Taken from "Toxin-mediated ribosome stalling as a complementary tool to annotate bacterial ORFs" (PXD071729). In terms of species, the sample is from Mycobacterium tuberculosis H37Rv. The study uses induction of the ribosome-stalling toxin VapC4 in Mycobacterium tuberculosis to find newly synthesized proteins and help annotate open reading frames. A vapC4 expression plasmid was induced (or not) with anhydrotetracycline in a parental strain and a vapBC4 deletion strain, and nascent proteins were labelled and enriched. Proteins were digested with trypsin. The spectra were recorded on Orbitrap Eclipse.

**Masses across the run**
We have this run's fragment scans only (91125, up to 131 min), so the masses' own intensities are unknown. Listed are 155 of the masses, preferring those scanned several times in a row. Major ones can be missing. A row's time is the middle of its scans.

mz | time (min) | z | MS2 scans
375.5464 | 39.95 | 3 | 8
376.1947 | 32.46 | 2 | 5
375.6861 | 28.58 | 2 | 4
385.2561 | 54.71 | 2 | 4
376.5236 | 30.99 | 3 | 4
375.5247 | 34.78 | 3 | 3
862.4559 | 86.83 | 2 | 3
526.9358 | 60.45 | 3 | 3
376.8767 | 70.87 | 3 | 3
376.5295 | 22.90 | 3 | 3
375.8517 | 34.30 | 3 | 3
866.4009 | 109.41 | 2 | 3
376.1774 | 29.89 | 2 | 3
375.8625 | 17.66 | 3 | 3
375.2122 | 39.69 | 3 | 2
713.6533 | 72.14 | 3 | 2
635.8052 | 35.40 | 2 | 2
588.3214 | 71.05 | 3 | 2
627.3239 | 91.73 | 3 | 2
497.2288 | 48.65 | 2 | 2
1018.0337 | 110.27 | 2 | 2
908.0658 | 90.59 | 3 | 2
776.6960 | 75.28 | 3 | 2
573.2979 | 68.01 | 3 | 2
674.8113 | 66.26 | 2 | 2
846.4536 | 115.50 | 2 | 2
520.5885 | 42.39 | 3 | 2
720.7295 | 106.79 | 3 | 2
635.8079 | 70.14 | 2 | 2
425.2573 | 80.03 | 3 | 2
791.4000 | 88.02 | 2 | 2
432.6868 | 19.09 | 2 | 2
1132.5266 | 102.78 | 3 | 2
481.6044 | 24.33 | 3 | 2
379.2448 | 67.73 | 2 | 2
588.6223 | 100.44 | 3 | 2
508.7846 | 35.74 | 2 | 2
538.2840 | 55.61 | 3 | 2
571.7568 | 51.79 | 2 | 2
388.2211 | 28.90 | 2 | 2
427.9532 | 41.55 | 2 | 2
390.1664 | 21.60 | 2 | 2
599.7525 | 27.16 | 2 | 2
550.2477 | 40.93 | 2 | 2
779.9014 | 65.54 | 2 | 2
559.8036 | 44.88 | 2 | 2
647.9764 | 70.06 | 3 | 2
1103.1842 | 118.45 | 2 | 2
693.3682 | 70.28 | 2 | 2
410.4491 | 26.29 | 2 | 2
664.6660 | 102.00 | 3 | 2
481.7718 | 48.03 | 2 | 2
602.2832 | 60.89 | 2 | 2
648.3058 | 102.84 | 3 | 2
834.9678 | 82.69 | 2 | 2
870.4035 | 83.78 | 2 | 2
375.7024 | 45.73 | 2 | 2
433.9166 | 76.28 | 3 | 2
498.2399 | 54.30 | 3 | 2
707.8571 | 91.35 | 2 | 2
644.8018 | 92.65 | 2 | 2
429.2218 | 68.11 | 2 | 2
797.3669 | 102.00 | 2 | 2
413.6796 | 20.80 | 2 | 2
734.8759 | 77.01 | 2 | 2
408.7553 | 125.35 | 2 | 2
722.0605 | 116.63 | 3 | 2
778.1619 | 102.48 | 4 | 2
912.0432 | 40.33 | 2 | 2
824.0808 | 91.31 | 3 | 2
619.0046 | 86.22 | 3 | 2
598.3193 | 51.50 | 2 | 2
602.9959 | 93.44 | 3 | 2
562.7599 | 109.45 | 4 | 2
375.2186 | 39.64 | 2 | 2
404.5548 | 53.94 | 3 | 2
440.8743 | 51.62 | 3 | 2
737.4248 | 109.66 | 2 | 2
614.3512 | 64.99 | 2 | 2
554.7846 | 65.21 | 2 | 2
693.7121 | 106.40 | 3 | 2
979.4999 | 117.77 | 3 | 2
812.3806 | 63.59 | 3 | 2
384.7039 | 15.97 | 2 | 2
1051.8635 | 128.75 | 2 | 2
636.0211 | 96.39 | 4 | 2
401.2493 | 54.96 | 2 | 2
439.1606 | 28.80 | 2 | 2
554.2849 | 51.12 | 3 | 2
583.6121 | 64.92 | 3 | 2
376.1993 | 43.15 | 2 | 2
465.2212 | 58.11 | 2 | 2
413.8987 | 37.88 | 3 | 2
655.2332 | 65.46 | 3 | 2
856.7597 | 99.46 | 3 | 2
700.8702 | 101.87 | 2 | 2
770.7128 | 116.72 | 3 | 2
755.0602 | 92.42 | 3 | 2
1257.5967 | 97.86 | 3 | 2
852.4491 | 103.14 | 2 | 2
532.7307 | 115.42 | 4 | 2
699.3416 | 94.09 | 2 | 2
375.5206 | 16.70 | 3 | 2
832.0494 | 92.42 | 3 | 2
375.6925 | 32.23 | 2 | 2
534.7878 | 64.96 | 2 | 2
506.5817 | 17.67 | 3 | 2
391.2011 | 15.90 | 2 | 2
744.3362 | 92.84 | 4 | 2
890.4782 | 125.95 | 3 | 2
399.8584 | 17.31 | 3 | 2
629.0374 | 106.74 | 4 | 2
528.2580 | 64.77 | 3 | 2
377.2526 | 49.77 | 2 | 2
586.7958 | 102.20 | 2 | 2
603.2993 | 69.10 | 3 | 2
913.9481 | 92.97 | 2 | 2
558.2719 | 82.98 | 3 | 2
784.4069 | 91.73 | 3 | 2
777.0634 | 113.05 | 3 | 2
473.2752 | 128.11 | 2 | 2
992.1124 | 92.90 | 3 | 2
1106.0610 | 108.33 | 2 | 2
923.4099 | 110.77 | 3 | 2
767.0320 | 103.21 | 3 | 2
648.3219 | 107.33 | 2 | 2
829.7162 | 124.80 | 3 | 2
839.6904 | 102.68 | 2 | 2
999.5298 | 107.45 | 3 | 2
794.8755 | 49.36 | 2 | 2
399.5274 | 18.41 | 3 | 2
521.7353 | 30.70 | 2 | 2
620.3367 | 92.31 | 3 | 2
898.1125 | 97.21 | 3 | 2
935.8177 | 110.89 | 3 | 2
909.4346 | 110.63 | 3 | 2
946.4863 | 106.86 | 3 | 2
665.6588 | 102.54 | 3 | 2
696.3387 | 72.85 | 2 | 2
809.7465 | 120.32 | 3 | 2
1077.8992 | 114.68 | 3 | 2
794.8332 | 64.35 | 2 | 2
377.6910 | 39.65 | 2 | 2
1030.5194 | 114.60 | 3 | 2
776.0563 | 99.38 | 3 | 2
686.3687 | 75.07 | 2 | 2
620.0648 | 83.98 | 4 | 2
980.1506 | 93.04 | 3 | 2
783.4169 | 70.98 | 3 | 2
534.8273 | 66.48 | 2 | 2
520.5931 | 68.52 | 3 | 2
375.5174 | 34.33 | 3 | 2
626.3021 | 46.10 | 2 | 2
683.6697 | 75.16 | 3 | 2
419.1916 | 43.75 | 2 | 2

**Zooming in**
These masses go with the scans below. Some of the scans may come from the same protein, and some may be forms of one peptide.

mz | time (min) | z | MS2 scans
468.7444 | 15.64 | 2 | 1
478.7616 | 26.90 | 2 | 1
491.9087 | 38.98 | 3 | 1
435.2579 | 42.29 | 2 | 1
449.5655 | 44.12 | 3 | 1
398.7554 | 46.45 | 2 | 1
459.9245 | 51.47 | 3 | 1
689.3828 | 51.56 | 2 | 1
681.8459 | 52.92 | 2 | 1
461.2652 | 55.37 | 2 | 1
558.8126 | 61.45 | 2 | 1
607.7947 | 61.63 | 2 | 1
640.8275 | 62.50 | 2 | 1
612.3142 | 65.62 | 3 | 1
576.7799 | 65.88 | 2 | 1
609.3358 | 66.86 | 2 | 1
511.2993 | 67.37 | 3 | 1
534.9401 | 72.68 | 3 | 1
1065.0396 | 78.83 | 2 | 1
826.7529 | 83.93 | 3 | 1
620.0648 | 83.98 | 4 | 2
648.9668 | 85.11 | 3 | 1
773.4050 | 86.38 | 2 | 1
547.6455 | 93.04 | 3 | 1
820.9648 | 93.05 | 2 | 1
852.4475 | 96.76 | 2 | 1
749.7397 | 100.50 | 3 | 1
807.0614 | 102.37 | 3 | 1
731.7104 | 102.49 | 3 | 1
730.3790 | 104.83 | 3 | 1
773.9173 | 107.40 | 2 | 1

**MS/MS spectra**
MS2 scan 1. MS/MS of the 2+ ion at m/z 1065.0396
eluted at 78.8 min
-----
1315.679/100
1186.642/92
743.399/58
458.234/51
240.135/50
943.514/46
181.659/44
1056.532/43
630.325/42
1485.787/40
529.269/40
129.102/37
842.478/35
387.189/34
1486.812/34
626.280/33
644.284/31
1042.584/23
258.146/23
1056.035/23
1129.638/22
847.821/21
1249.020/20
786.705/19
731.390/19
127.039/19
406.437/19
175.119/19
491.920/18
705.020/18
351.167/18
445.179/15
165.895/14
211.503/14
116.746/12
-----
Best match: EKEAADGIEGSVTVLTAGPER - high, 99%
Annotation: 175.119 (y1), 240.135 (b2-H2O), 258.146 (b2), 387.189 (b3), 458.234 (y4), 529.269 (b5), 626.280 (b6-H2O), 630.325 (y6), 644.284 (b6), 743.399 (y7), 842.478 (y8), 943.514 (y9), 1042.584 (y10), 1056.035 (p-H2O++), 1056.532 (p-NH3++), 1129.638 (y11), 1186.642 (y12), 1315.679 (y13), 1485.787 (y15)

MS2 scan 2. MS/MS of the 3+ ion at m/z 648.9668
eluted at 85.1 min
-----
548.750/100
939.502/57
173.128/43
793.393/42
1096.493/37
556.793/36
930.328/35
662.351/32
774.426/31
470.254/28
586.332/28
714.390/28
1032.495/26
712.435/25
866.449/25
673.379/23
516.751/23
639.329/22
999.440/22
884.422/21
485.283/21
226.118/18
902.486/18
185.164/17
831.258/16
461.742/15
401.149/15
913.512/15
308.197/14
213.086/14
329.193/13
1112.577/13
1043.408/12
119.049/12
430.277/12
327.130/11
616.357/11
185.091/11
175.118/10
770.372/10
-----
Best match: DDGM[+15.9949]HGSDVIQTGWALAR - fairly high, 90%
Annotation: 175.118 (y1), 430.277 (y4), 616.357 (y5), 673.379 (y6), 774.426 (y7), 831.258 (b8), 902.486 (y8), 930.328 (b9), 1043.408 (b10)
Further peaks fit a co-eluting peptide: VLPPLPQEMPQQTGVGPR, charge 3, m/z 648.68; its peaks: 329.193 (y3), 485.283 (y5), 586.332 (y6), 714.390 (y7), 939.502 (y9)

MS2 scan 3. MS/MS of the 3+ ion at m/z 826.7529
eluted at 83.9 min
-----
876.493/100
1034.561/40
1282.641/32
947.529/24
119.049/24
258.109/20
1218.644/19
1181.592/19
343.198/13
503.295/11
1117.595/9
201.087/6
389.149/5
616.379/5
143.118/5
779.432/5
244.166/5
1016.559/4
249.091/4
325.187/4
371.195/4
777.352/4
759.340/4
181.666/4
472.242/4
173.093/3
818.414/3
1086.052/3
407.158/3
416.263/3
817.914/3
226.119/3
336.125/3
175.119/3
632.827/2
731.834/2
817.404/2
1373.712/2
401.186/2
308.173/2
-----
Best match: AVHLKDDGMHGSDVIQTGWALAR isolated at M+1 - low, 60%
Annotation: 143.118 (a2), 175.119 (y1), 308.173 (b3), 731.834 (b14++), 818.414 (b8-H2O), 1373.712 (y13)

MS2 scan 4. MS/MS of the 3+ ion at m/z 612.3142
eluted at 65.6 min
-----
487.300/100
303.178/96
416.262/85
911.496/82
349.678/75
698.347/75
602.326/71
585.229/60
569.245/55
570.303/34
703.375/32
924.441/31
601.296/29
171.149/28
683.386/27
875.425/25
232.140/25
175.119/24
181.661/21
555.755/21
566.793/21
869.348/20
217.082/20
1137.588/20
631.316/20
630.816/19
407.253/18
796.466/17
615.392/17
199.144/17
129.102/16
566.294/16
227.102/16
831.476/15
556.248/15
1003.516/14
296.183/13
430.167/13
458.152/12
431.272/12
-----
Best match: RGQVEILDPEPPEEAR - fairly high, 90%
Annotation: 175.119 (y1), 349.678 (y6++), 570.303 (b5), 601.296 (y5), 683.386 (b6), 698.347 (y6), 796.466 (b7), 911.496 (b8), 924.441 (y8), 1137.588 (b10)

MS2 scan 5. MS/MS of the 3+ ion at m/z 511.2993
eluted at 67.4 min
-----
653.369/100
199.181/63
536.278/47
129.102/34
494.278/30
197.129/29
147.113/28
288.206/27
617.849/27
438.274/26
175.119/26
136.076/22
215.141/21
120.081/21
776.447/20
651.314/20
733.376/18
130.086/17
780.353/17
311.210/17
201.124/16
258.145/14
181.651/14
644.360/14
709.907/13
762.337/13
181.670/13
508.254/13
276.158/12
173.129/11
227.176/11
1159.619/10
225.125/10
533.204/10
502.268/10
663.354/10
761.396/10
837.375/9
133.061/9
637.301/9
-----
Best match: LIATYVRPTLAGEK - fairly high, 90%
Annotation: 129.102 (y1-H2O), 130.086 (y1-NH3), 136.076 (immonium Y), 147.113 (y1), 199.181 (a2), 227.176 (b2), 258.145 (y2-H2O), 276.158 (y2), 617.849 (y11++), 644.360 (y12-H2O++), 653.369 (y12++), 709.907 (y13++)

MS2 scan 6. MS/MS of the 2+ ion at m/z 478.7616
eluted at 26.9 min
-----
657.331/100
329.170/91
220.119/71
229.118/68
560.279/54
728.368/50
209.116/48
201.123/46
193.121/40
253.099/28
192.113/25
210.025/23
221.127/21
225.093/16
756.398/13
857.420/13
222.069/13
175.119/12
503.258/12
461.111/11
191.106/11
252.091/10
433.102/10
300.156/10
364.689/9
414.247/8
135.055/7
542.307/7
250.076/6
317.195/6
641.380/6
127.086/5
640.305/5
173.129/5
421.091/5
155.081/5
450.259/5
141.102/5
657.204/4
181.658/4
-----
Best match: VTDVQPAAR - fairly high, 90%
Annotation: 173.129 (a2), 175.119 (y1), 201.123 (b2), 317.195 (y3), 414.247 (y4), 542.307 (y5), 641.380 (y6), 756.398 (y7)
Further peaks fit a co-eluting peptide: VEAPGGEAAR, charge 2, m/z 478.74; its peaks: 229.118 (b2), 300.156 (b3), 503.258 (y5), 560.279 (y6), 657.331 (y7), 728.368 (y8), 857.420 (y9)

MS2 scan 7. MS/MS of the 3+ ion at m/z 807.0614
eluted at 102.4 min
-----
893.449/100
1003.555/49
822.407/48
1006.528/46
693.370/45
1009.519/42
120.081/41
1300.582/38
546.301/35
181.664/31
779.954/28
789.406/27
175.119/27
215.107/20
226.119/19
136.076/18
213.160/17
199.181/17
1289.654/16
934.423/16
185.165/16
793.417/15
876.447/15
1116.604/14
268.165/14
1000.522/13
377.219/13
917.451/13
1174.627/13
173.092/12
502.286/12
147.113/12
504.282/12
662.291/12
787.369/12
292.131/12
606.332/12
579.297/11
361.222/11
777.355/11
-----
Best match: YGAIVDGEEPDPGLIAEFGQSVR - high, 99%
Annotation: 120.081 (immonium F), 136.076 (immonium Y), 175.119 (y1), 185.165 (internal IV-CO), 213.160 (internal IV), 268.165 (internal PGL), 292.131 (b3), 361.222 (y3), 504.282 (b5), 546.301 (y5), 693.370 (y6), 787.369 (b8-H2O), 822.407 (y7), 893.449 (y8), 934.423 (b9), 1006.528 (y9), 1300.582 (b13)

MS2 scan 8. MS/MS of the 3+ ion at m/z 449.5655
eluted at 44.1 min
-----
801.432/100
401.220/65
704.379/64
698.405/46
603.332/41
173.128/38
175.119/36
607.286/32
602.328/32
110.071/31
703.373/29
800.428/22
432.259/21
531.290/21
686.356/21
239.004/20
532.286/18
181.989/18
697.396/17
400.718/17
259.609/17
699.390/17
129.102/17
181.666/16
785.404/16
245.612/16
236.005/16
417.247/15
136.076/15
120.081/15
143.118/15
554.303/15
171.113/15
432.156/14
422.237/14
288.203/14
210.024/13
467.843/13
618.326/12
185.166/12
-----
Best match: RFTSDVSHELR - high, 99%
Annotation: 110.071 (immonium H), 120.081 (immonium F), 175.119 (y1), 288.203 (y2), 417.247 (y3), 554.303 (y4), 607.286 (b5)

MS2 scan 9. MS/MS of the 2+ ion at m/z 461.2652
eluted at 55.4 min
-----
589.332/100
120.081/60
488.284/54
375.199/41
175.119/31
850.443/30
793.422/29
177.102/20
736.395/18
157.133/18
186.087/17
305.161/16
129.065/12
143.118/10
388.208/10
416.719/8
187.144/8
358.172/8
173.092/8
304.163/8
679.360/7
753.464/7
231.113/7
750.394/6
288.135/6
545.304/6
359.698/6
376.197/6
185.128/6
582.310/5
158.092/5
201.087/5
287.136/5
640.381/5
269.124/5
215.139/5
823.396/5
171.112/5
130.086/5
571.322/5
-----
Best match: LAFTIEAR isolated at M+1 - fairly high, 95%
Annotation: 120.081 (immonium F), 157.133 (a2), 158.092 (y1-NH3), 173.092 (internal EA-CO), 175.119 (y1), 185.128 (b2), 187.144 (internal TI-CO), 201.087 (internal EA), 215.139 (internal TI), 358.172 (y3-NH3), 359.698 (y6-H2O++), 375.199 (y3), 488.284 (y4), 571.322 (y5-H2O), 589.332 (y5), 736.395 (y6)

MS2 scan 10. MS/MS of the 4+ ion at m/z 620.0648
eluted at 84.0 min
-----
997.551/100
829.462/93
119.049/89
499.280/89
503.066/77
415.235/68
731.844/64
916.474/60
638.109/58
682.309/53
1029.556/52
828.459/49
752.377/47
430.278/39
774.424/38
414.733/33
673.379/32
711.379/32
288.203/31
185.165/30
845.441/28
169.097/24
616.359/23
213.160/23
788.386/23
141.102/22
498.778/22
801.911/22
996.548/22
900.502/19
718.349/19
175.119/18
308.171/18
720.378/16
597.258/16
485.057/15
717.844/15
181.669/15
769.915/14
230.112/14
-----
Relative to scan 2, the neutral mass is about 532.35 Da heavier. The peaks in common include scan 2's y1, y4, y5, y6 and y7.
Best match: AVHLKDDGMHGSDVIQTGWALAR - fairly high, 90%
Annotation: 175.119 (y1), 308.171 (b3), 430.278 (y4), 499.280 (y9-H2O++), 616.359 (y5), 673.379 (y6), 682.309 (b13++), 731.844 (b14++), 774.424 (y7), 788.386 (b15++), 997.551 (y9-H2O)

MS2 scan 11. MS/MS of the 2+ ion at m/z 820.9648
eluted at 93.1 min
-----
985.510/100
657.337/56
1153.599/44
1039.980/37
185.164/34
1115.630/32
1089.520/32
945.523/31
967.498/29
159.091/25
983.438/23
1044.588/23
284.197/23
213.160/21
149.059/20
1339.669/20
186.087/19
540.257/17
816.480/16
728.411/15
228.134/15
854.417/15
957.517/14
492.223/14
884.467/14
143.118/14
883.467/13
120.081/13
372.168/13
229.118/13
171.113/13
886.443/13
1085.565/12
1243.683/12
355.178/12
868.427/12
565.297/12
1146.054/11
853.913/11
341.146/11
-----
Best match: LVGQQAVEAELLATAK - fairly high, 90%
Annotation: 185.164 (a2), 213.160 (b2), 728.411 (y7-NH3), 816.480 (y8), 945.523 (y9), 1044.588 (y10), 1115.630 (y11), 1243.683 (y12)
Further peaks fit a co-eluting peptide: EQPHPSPIVPAWGQV, charge 2, m/z 821.42; its peaks: 492.223 (b4), 657.337 (y6), 886.443 (b8), 985.510 (b9), 1153.599 (b11), 1339.669 (b12)

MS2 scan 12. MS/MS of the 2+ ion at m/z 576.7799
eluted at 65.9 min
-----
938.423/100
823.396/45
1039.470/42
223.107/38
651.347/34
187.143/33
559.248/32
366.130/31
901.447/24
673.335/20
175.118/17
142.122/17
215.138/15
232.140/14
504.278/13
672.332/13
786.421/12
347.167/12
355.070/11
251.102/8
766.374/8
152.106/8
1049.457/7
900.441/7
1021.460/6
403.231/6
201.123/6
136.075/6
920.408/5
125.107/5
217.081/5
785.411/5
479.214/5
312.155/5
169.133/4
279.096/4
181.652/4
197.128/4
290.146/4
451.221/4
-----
Best match: LTDGDFTLDR - high, 99%
Annotation: 175.118 (y1), 187.143 (a2), 197.128 (b2-H2O), 215.138 (b2), 217.081 (internal TD), 290.146 (y2), 312.155 (b3-H2O), 403.231 (y3), 504.278 (y4), 651.347 (y5), 766.374 (y6), 823.396 (y7), 920.408 (y8-H2O), 938.423 (y8), 1021.460 (y9-H2O), 1039.470 (y9)
Further peaks fit a co-eluting peptide: SYDILPDDGR, charge 2, m/z 575.77; its peaks: 232.140 (y2), 251.102 (b2), 347.167 (y3), 366.130 (b3), 479.214 (b4), 559.248 (y5), 672.332 (y6), 785.411 (y7), 900.441 (y8)

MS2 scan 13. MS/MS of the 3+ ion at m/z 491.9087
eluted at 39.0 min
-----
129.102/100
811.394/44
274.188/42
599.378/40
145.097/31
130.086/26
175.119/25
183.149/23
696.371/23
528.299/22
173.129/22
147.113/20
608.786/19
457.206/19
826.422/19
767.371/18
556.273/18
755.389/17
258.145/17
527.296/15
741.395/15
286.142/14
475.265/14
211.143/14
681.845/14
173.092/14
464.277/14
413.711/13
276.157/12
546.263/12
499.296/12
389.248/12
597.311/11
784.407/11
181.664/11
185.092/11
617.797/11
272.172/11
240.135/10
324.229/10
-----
Best match: AC[+57.0215]TTTLAGTHADVR - fairly high, 90%
Annotation: 175.119 (y1), 274.188 (y2), 413.711 (y8++), 597.311 (y5), 755.389 (y7), 826.422 (y8)

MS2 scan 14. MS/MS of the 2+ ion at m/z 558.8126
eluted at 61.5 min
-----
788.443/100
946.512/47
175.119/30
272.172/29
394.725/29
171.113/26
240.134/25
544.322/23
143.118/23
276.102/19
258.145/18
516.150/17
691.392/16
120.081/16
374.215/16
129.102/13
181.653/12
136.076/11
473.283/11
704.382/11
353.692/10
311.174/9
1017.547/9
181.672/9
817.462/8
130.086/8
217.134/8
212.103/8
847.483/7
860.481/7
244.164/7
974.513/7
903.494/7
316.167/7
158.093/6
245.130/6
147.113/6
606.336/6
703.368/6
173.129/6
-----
Best match: VASAPFAVGAAR - high, 99%
Annotation: 120.081 (immonium F), 143.118 (a2), 158.093 (y1-NH3), 171.113 (b2), 175.119 (y1), 217.134 (internal PF-CO), 240.134 (b3-H2O), 245.130 (internal PF), 258.145 (b3), 311.174 (b4-H2O), 316.167 (internal APF), 374.215 (y4), 394.725 (y8++), 473.283 (y5), 544.322 (y6), 691.392 (y7), 788.443 (y8), 946.512 (y10), 1017.547 (y11)

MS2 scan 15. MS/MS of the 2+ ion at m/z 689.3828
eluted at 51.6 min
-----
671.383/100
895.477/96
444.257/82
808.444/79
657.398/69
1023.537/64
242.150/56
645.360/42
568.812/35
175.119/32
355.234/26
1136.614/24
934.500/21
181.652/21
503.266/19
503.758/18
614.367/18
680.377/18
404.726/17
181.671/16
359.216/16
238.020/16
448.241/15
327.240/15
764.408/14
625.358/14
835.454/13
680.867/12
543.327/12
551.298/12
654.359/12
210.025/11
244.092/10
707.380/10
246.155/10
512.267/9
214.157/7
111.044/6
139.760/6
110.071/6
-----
Best match: AGILQSHGAVPTAR - high, 99%
Annotation: 110.071 (immonium H), 175.119 (y1), 214.157 (a3), 242.150 (b3), 246.155 (y2), 327.240 (a4), 355.234 (b4), 404.726 (y8++), 444.257 (y4), 448.241 (y9++), 503.266 (y10-H2O++), 503.758 (y10-NH3++), 512.267 (y10++), 543.327 (y5), 568.812 (y11++), 614.367 (y6), 625.358 (y12++), 645.360 (y13-NH3++), 654.359 (y7-NH3), 671.383 (y7), 680.377 (p-H2O++), 680.867 (p-NH3++), 707.380 (b7), 764.408 (b8), 808.444 (y8), 835.454 (b9), 895.477 (y9), 934.500 (b10), 1023.537 (y10), 1136.614 (y11)

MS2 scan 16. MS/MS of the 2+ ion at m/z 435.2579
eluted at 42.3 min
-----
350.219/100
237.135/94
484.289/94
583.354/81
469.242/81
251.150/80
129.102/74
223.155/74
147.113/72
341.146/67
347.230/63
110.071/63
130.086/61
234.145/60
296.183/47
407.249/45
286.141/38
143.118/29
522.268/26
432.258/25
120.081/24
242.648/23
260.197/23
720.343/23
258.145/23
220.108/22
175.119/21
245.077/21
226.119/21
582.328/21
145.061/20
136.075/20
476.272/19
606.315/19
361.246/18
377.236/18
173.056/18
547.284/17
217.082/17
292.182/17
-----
Best match: unidentified
A peptide near this m/z would explain some peaks: DGLVHISK, charge 2, m/z 434.75; its peaks: 147.113 (y1), 173.056 (b2), 234.145 (y2), 286.141 (b3), 347.230 (y3), 484.289 (y4), 522.268 (b5), 583.354 (y5)

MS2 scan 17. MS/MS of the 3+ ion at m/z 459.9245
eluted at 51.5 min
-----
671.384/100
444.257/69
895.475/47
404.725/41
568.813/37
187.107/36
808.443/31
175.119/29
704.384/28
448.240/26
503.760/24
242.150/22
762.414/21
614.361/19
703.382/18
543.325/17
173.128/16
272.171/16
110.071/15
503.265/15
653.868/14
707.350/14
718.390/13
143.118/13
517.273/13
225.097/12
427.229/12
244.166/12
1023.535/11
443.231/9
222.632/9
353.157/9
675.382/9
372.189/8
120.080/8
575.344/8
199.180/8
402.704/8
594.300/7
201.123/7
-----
The same neutral mass as scan 15, in a different charge state and at about the same time. Recurring here: scan 15's y6, y7, y8, y8++, y9, y9++, y10 and y11++.
Best match: AGILQSHGAVPTAR - high, 99%
Annotation: 110.071 (immonium H), 175.119 (y1), 222.632 (y4++), 225.097 (internal SH), 242.150 (b3), 353.157 (internal QSH), 404.725 (y8++), 427.229 (y4-NH3), 444.257 (y4), 448.240 (y9++), 503.265 (y10-H2O++), 503.760 (y10-NH3++), 543.325 (y5), 568.813 (y11++), 614.361 (y6), 653.868 (y13++), 671.384 (y7), 808.443 (y8), 895.475 (y9), 1023.535 (y10)

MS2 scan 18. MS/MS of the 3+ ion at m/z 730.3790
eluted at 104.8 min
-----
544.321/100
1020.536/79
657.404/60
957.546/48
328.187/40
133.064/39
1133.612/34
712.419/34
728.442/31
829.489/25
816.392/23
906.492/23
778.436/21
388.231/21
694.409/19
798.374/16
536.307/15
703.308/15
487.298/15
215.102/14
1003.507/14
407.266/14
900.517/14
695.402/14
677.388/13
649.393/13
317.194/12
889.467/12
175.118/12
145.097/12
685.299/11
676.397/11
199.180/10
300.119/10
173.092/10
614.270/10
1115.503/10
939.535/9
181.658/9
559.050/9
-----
Best match: TAGDTWAITESVGATALGVAAAR - high, 99%
Annotation: 145.097 (a2), 173.092 (b2), 175.118 (y1), 317.194 (y3), 388.231 (y4), 487.298 (y5), 544.321 (y6), 657.404 (y7), 685.299 (b7-H2O), 703.308 (b7), 728.442 (y8), 798.374 (b8-H2O), 816.392 (b8), 829.489 (y9), 900.517 (y10), 939.535 (y11-H2O), 957.546 (y11), 1115.503 (b11-H2O)
Further peaks fit a co-eluting peptide: VDLLNQEIEFLK, charge 2, m/z 730.90; its peaks: 215.102 (b2), 328.187 (b3), 407.266 (y3), 536.307 (y4), 649.393 (y5), 778.436 (y6), 906.492 (y7), 1020.536 (y8)

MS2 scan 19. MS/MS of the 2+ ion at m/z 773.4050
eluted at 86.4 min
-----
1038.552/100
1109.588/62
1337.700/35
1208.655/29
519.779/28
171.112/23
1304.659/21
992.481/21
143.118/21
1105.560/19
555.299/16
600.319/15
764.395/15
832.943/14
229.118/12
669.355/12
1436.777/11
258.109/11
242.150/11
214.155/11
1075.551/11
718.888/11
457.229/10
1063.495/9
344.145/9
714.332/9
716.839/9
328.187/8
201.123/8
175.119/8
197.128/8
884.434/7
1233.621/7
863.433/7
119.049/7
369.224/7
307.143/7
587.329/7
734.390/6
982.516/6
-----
Best match: QIAQLEEFGNLQR - high, 99%
Annotation: 175.119 (y1), 214.155 (a2), 242.150 (b2), 587.329 (y5), 734.390 (y6), 764.395 (p-H2O++), 863.433 (y7), 992.481 (y8), 1105.560 (y9), 1233.621 (y10), 1304.659 (y11)
Further peaks fit a co-eluting peptide: VAADADLDLVEVAPNARPPVC[+57.0215]K, charge 3, m/z 774.07; its peaks: 171.112 (b2), 307.143 (y2), 600.319 (y5), 884.434 (b9), 1038.552 (y9), 1109.588 (y10), 1208.655 (y11), 1337.700 (y12)

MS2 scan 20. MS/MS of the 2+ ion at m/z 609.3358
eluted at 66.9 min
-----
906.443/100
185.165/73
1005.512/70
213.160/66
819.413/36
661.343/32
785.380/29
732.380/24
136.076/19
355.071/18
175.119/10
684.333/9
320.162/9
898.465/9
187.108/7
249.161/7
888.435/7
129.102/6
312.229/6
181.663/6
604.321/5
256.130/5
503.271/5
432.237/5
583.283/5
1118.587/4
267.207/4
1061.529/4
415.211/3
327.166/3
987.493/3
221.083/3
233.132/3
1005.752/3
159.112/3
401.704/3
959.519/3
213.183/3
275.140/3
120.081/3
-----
Best match: VLVSSAGTAWAR - high, 99%
Annotation: 159.112 (internal VS-CO), 175.119 (y1), 185.165 (a2), 187.108 (internal VS), 213.160 (b2), 312.229 (b3), 415.211 (y3-NH3), 432.237 (y3), 503.271 (y4), 604.321 (y5), 661.343 (y6), 732.380 (y7), 819.413 (y8), 888.435 (y9-H2O), 906.443 (y9), 987.493 (y10-H2O), 1005.512 (y10), 1118.587 (y11)
Further peaks fit a co-eluting peptide: GVYITTSSFSR, charge 2, m/z 609.31; its peaks: 320.162 (b3), 583.283 (y5), 684.333 (y6), 785.380 (y7), 898.465 (y8), 1061.529 (y9)

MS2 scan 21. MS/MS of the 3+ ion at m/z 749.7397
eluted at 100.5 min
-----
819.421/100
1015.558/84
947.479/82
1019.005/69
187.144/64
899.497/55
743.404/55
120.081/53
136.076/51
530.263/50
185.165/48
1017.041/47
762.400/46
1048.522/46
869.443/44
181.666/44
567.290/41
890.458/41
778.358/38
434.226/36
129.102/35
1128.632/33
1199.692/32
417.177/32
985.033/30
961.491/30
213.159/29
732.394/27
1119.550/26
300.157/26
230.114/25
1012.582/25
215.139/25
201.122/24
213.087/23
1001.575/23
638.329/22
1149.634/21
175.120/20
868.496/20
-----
Best match: DPFGIKPLFIATGAGGTAVASEK - high, 99%
Annotation: 120.081 (immonium F), 129.102 (y1-H2O), 213.087 (b2), 230.114 (internal ATG), 417.177 (b4), 434.226 (y4), 530.263 (b5), 743.404 (b15++), 762.400 (y8), 819.421 (y9), 868.496 (b8), 890.458 (y10), 947.479 (y11), 1015.558 (b9), 1048.522 (y12), 1119.550 (y13), 1128.632 (b10), 1199.692 (b11)

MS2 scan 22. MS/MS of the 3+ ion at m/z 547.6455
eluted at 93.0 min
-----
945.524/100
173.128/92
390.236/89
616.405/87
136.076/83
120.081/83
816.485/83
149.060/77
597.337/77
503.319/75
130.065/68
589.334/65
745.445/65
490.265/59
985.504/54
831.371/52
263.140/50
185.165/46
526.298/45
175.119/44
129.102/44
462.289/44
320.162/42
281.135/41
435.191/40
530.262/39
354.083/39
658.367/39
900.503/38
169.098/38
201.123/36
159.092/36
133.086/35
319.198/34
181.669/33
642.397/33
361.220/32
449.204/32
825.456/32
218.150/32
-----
Best match: LVGQQAVEAELLATAK - high, 99%
Annotation: 129.102 (y1-H2O), 185.165 (a2), 201.123 (y2-NH3), 218.150 (y2), 319.198 (y3), 390.236 (y4), 503.319 (y5), 526.298 (b5), 597.337 (b6), 616.405 (y6), 745.445 (y7), 816.485 (y8), 825.456 (b8), 945.524 (y9)

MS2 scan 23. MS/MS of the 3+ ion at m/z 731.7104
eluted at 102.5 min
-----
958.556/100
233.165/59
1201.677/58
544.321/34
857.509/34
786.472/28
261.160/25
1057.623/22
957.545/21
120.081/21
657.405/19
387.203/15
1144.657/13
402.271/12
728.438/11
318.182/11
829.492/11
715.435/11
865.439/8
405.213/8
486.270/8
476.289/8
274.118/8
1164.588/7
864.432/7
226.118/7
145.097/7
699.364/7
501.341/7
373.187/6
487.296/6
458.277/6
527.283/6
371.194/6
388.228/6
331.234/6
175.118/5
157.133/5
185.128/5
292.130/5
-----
Best match: TAGDTW[+3.9949]AITESVGATALGVAAAR - very low, 30%
Annotation: 145.097 (a2), 175.118 (y1), 388.228 (y4), 487.296 (y5), 544.321 (y6), 657.405 (y7), 728.438 (y8), 829.492 (y9), 957.545 (y11)

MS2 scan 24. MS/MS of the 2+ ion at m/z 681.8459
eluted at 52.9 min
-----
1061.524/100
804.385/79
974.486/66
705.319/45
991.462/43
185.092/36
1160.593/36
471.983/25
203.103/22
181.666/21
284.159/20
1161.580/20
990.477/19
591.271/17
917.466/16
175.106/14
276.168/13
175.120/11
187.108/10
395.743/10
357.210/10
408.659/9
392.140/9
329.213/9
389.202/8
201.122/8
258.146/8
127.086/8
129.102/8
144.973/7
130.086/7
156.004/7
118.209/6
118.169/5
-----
Best match: TTVSGIVNGEETR - high, 99%
Annotation: 175.106 (a2), 175.120 (y1), 185.092 (b2-H2O), 187.108 (internal VS), 201.122 (internal TV), 203.103 (b2), 258.146 (internal SGI), 276.168 (y2), 284.159 (b3-H2O), 389.202 (b4), 591.271 (y5), 705.319 (y6), 804.385 (y7), 917.466 (y8), 974.486 (y9), 1061.524 (y10), 1160.593 (y11)

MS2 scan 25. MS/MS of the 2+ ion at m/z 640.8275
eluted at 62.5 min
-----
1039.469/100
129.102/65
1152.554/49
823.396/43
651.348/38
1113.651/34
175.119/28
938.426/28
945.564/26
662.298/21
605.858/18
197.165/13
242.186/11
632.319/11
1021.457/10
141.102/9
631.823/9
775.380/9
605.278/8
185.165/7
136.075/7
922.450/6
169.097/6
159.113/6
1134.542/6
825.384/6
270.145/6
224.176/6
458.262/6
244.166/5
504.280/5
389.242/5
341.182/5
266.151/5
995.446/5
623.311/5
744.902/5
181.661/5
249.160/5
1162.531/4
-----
Relative to scan 12, this peptide measures about 128.10 Da heavier. The peaks in common include that scan's y1, y4, y5, y7, y8 and y9.
Best match: KLTDGDFTLDR - high, 99%
Annotation: 175.119 (y1), 224.176 (b2-H2O), 242.186 (b2), 458.262 (b4), 504.280 (y4), 631.823 (p-H2O++), 632.319 (p-NH3++), 651.348 (y5), 823.396 (y7), 938.426 (y8), 1021.457 (y9-H2O), 1039.469 (y9), 1134.542 (y10-H2O), 1152.554 (y10)

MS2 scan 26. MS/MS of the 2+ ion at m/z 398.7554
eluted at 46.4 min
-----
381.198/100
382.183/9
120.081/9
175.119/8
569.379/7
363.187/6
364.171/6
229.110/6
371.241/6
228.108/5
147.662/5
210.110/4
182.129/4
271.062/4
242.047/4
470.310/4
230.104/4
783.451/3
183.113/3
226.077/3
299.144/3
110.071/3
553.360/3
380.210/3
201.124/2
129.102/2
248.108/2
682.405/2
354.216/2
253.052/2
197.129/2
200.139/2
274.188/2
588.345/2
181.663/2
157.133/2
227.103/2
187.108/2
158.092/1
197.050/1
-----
Best match: QVVVPVR - fairly high, 90%
Annotation: 158.092 (y1-NH3), 175.119 (y1), 200.139 (a2), 274.188 (y2), 354.216 (y3-NH3), 371.241 (y3), 470.310 (y4), 569.379 (y5)

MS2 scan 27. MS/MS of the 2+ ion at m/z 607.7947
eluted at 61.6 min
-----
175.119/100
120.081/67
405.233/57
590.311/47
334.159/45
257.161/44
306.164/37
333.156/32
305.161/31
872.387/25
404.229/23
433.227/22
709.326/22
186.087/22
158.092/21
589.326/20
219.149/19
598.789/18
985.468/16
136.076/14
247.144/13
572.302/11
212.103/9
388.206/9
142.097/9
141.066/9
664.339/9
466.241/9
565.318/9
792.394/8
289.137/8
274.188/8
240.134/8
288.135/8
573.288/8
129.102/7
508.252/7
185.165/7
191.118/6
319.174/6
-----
Best match: QTIYNEFGSR - high, 99%
Annotation: 120.081 (immonium F), 136.076 (immonium Y), 158.092 (y1-NH3), 175.119 (y1), 212.103 (b2-H2O), 289.137 (y5-H2O++), 319.174 (y3), 466.241 (y4), 598.789 (p-H2O++), 709.326 (y6), 872.387 (y7), 985.468 (y8)

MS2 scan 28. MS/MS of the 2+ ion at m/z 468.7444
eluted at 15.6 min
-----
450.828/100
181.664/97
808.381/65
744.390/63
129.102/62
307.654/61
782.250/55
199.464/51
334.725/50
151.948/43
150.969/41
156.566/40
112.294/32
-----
Best match: KALSM[+15.9949]GADK - low, 60%
Annotation: 129.102 (y1-H2O), 744.390 (y8-CH4SO), 808.381 (y8)

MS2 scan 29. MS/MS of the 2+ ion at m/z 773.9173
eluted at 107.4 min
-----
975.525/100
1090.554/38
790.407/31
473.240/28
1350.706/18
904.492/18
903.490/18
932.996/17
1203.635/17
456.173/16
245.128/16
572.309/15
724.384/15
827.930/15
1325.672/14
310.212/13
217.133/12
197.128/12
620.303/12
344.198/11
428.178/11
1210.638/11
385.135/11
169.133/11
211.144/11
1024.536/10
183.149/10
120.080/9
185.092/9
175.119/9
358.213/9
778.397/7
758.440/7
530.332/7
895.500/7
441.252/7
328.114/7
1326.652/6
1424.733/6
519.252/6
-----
Best match: VPFLDPEVFAVASR - fairly high, 90%
Annotation: 120.080 (immonium F), 169.133 (a2), 175.119 (y1), 197.128 (b2), 245.128 (y2-NH3), 344.198 (b3), 358.213 (internal PFL), 473.240 (internal PFLD), 572.309 (b5), 724.384 (y13++), 975.525 (y9), 1090.554 (y10), 1203.635 (y11), 1350.706 (y12)
Further peaks fit a co-eluting peptide: TTDADIEGLDLGNVLGITSGAER, charge 3, m/z 773.06; its peaks: 519.252 (y5), 620.303 (y6), 790.407 (y8), 903.490 (y9)

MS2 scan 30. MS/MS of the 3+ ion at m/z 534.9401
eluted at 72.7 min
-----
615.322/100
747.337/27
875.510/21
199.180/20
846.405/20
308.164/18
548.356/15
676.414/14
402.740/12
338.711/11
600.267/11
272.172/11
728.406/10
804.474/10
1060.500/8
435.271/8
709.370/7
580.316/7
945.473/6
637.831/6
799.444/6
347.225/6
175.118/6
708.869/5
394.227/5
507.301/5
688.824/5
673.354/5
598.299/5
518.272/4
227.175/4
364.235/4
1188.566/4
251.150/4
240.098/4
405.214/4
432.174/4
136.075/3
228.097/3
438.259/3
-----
Best match: LISTGADVVFGC[+57.0215]HAR - high, 99%
Annotation: 175.118 (y1), 199.180 (a2), 227.175 (b2), 600.267 (y5), 688.824 (y13++), 747.337 (y6), 846.405 (y7), 945.473 (y8), 1060.500 (y9), 1188.566 (y11)
Further peaks fit a co-eluting peptide: LHLALQQAIPQQSR, charge 3, m/z 534.97; its peaks: 251.150 (b2), 364.235 (b3), 435.271 (b4), 518.272 (y4), 548.356 (b5), 615.322 (y5), 676.414 (b6), 728.406 (y6), 799.444 (y7), 804.474 (b7), 875.510 (b8)

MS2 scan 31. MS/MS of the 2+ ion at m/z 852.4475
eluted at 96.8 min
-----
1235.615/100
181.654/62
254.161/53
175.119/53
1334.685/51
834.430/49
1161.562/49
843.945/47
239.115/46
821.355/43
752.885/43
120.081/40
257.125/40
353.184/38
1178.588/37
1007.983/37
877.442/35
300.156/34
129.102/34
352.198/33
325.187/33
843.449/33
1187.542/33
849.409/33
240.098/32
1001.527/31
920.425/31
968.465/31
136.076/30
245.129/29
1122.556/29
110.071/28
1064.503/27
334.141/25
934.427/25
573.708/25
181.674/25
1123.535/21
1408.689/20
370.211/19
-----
Best match: QQIVGPINDAAFAGFR - fairly high, 90%
Annotation: 120.081 (immonium F), 175.119 (y1), 239.115 (b2-H2O), 240.098 (b2-NH3), 257.125 (b2), 325.187 (internal PIN), 352.198 (b3-H2O), 353.184 (b3-NH3), 370.211 (b3), 843.449 (p-H2O++), 843.945 (p-H2O++ isotope), 968.465 (y9), 1161.562 (y11-NH3), 1178.588 (y11), 1235.615 (y12), 1334.685 (y13)

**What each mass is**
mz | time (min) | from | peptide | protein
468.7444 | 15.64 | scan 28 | KALSM[+15.9949]GADK (uncertain) | etfB, if the peptide is right
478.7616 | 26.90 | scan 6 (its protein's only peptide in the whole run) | VTDVQPAAR | pbpB (rests on one peptide)
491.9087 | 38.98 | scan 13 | AC[+57.0215]TTTLAGTHADVR | DNA polymerase III subunit delta' (O06363)
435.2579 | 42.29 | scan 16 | no label | -
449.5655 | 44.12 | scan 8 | RFTSDVSHELR | mtrB
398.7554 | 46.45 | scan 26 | QVVVPVR | mtrB
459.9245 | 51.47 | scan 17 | AGILQSHGAVPTAR | Rv0145
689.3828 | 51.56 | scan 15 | AGILQSHGAVPTAR | Rv0145
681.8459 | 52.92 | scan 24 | TTVSGIVNGEETR | mtrB
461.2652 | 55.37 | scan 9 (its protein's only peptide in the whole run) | LAFTIEAR isolated at M+1 | pbpB (rests on one peptide)
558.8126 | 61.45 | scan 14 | VASAPFAVGAAR | cas6
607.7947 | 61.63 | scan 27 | QTIYNEFGSR | alkX
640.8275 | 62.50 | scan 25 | KLTDGDFTLDR | etfB
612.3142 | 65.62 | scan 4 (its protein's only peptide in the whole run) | RGQVEILDPEPPEEAR | fdx (rests on one peptide)
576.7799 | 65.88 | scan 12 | LTDGDFTLDR | etfB
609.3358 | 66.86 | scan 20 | VLVSSAGTAWAR | Rv0145
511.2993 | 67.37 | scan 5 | LIATYVRPTLAGEK | fadE13
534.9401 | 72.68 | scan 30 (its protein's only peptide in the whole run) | LISTGADVVFGC[+57.0215]HAR | pimF (rests on one peptide)
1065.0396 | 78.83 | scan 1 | EKEAADGIEGSVTVLTAGPER | etfB
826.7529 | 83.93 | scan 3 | AVHLKDDGMHGSDVIQTGWALAR isolated at M+1 (uncertain) | etfB, if the peptide is right
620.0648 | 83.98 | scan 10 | AVHLKDDGMHGSDVIQTGWALAR | etfB
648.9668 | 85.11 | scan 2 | DDGM[+15.9949]HGSDVIQTGWALAR | etfB
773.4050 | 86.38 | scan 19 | QIAQLEEFGNLQR | mtrB
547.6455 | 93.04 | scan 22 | LVGQQAVEAELLATAK | DNA polymerase III subunit delta' (O06363)
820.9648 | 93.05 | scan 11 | LVGQQAVEAELLATAK | DNA polymerase III subunit delta' (O06363)
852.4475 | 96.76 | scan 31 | QQIVGPINDAAFAGFR | cas6
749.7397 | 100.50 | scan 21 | DPFGIKPLFIATGAGGTAVASEK | asnB
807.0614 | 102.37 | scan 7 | YGAIVDGEEPDPGLIAEFGQSVR | cas6
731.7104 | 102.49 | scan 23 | TAGDTW[+3.9949]AITESVGATALGVAAAR (only a guess) | Rv0145, if the peptide is right
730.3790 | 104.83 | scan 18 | TAGDTWAITESVGATALGVAAAR | Rv0145
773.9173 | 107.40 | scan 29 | VPFLDPEVFAVASR | asnB

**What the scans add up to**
- Scans 1, 2, 10, 12 and 25: 5 peptides of Electron transfer flavoprotein subunit beta (etfB, P9WNG7). These scans cover residues 19-29, 52-72 and 88-110 of its 266 residues. Scans 3 and 28 may belong here too.
- Scans 6 and 9: 2 peptides of Penicillin-binding protein PbpB (pbpB, L0T911). These scans cover residues 127-135 and 146-153 of its 679 residues.
- Scans 7, 14 and 31: 3 peptides of CRISPR-associated endoribonuclease Cas6 (cas6, P9WPJ1). These scans cover residues 131-146, 215-237 and 243-254 of its 314 residues.
- Scans 8, 19, 24 and 26: 4 peptides of Sensor histidine kinase MtrB (mtrB, P9WGK9). These scans cover residues 86-98, 236-242 and 285-308 of its 567 residues.
- Scans 11, 13 and 22: 2 peptides of DNA polymerase III subunit delta' (Rv3644c, O06363). These scans cover residues 8-23 and 79-92 of its 401 residues.
- Scans 15, 17, 18 and 20: 3 peptides of Putative S-adenosyl-L-methionine-dependent methyltransferase Rv0145 (Rv0145, P9WFJ1). These scans cover residues 10-32, 50-61 and 144-157 of its 311 residues. Scan 23 may belong here too.
- Scans 21 and 29: 2 peptides of Putative asparagine synthetase [glutamine-hydrolyzing] (asnB, P9WN33). These scans cover residues 155-177 and 519-532 of its 652 residues.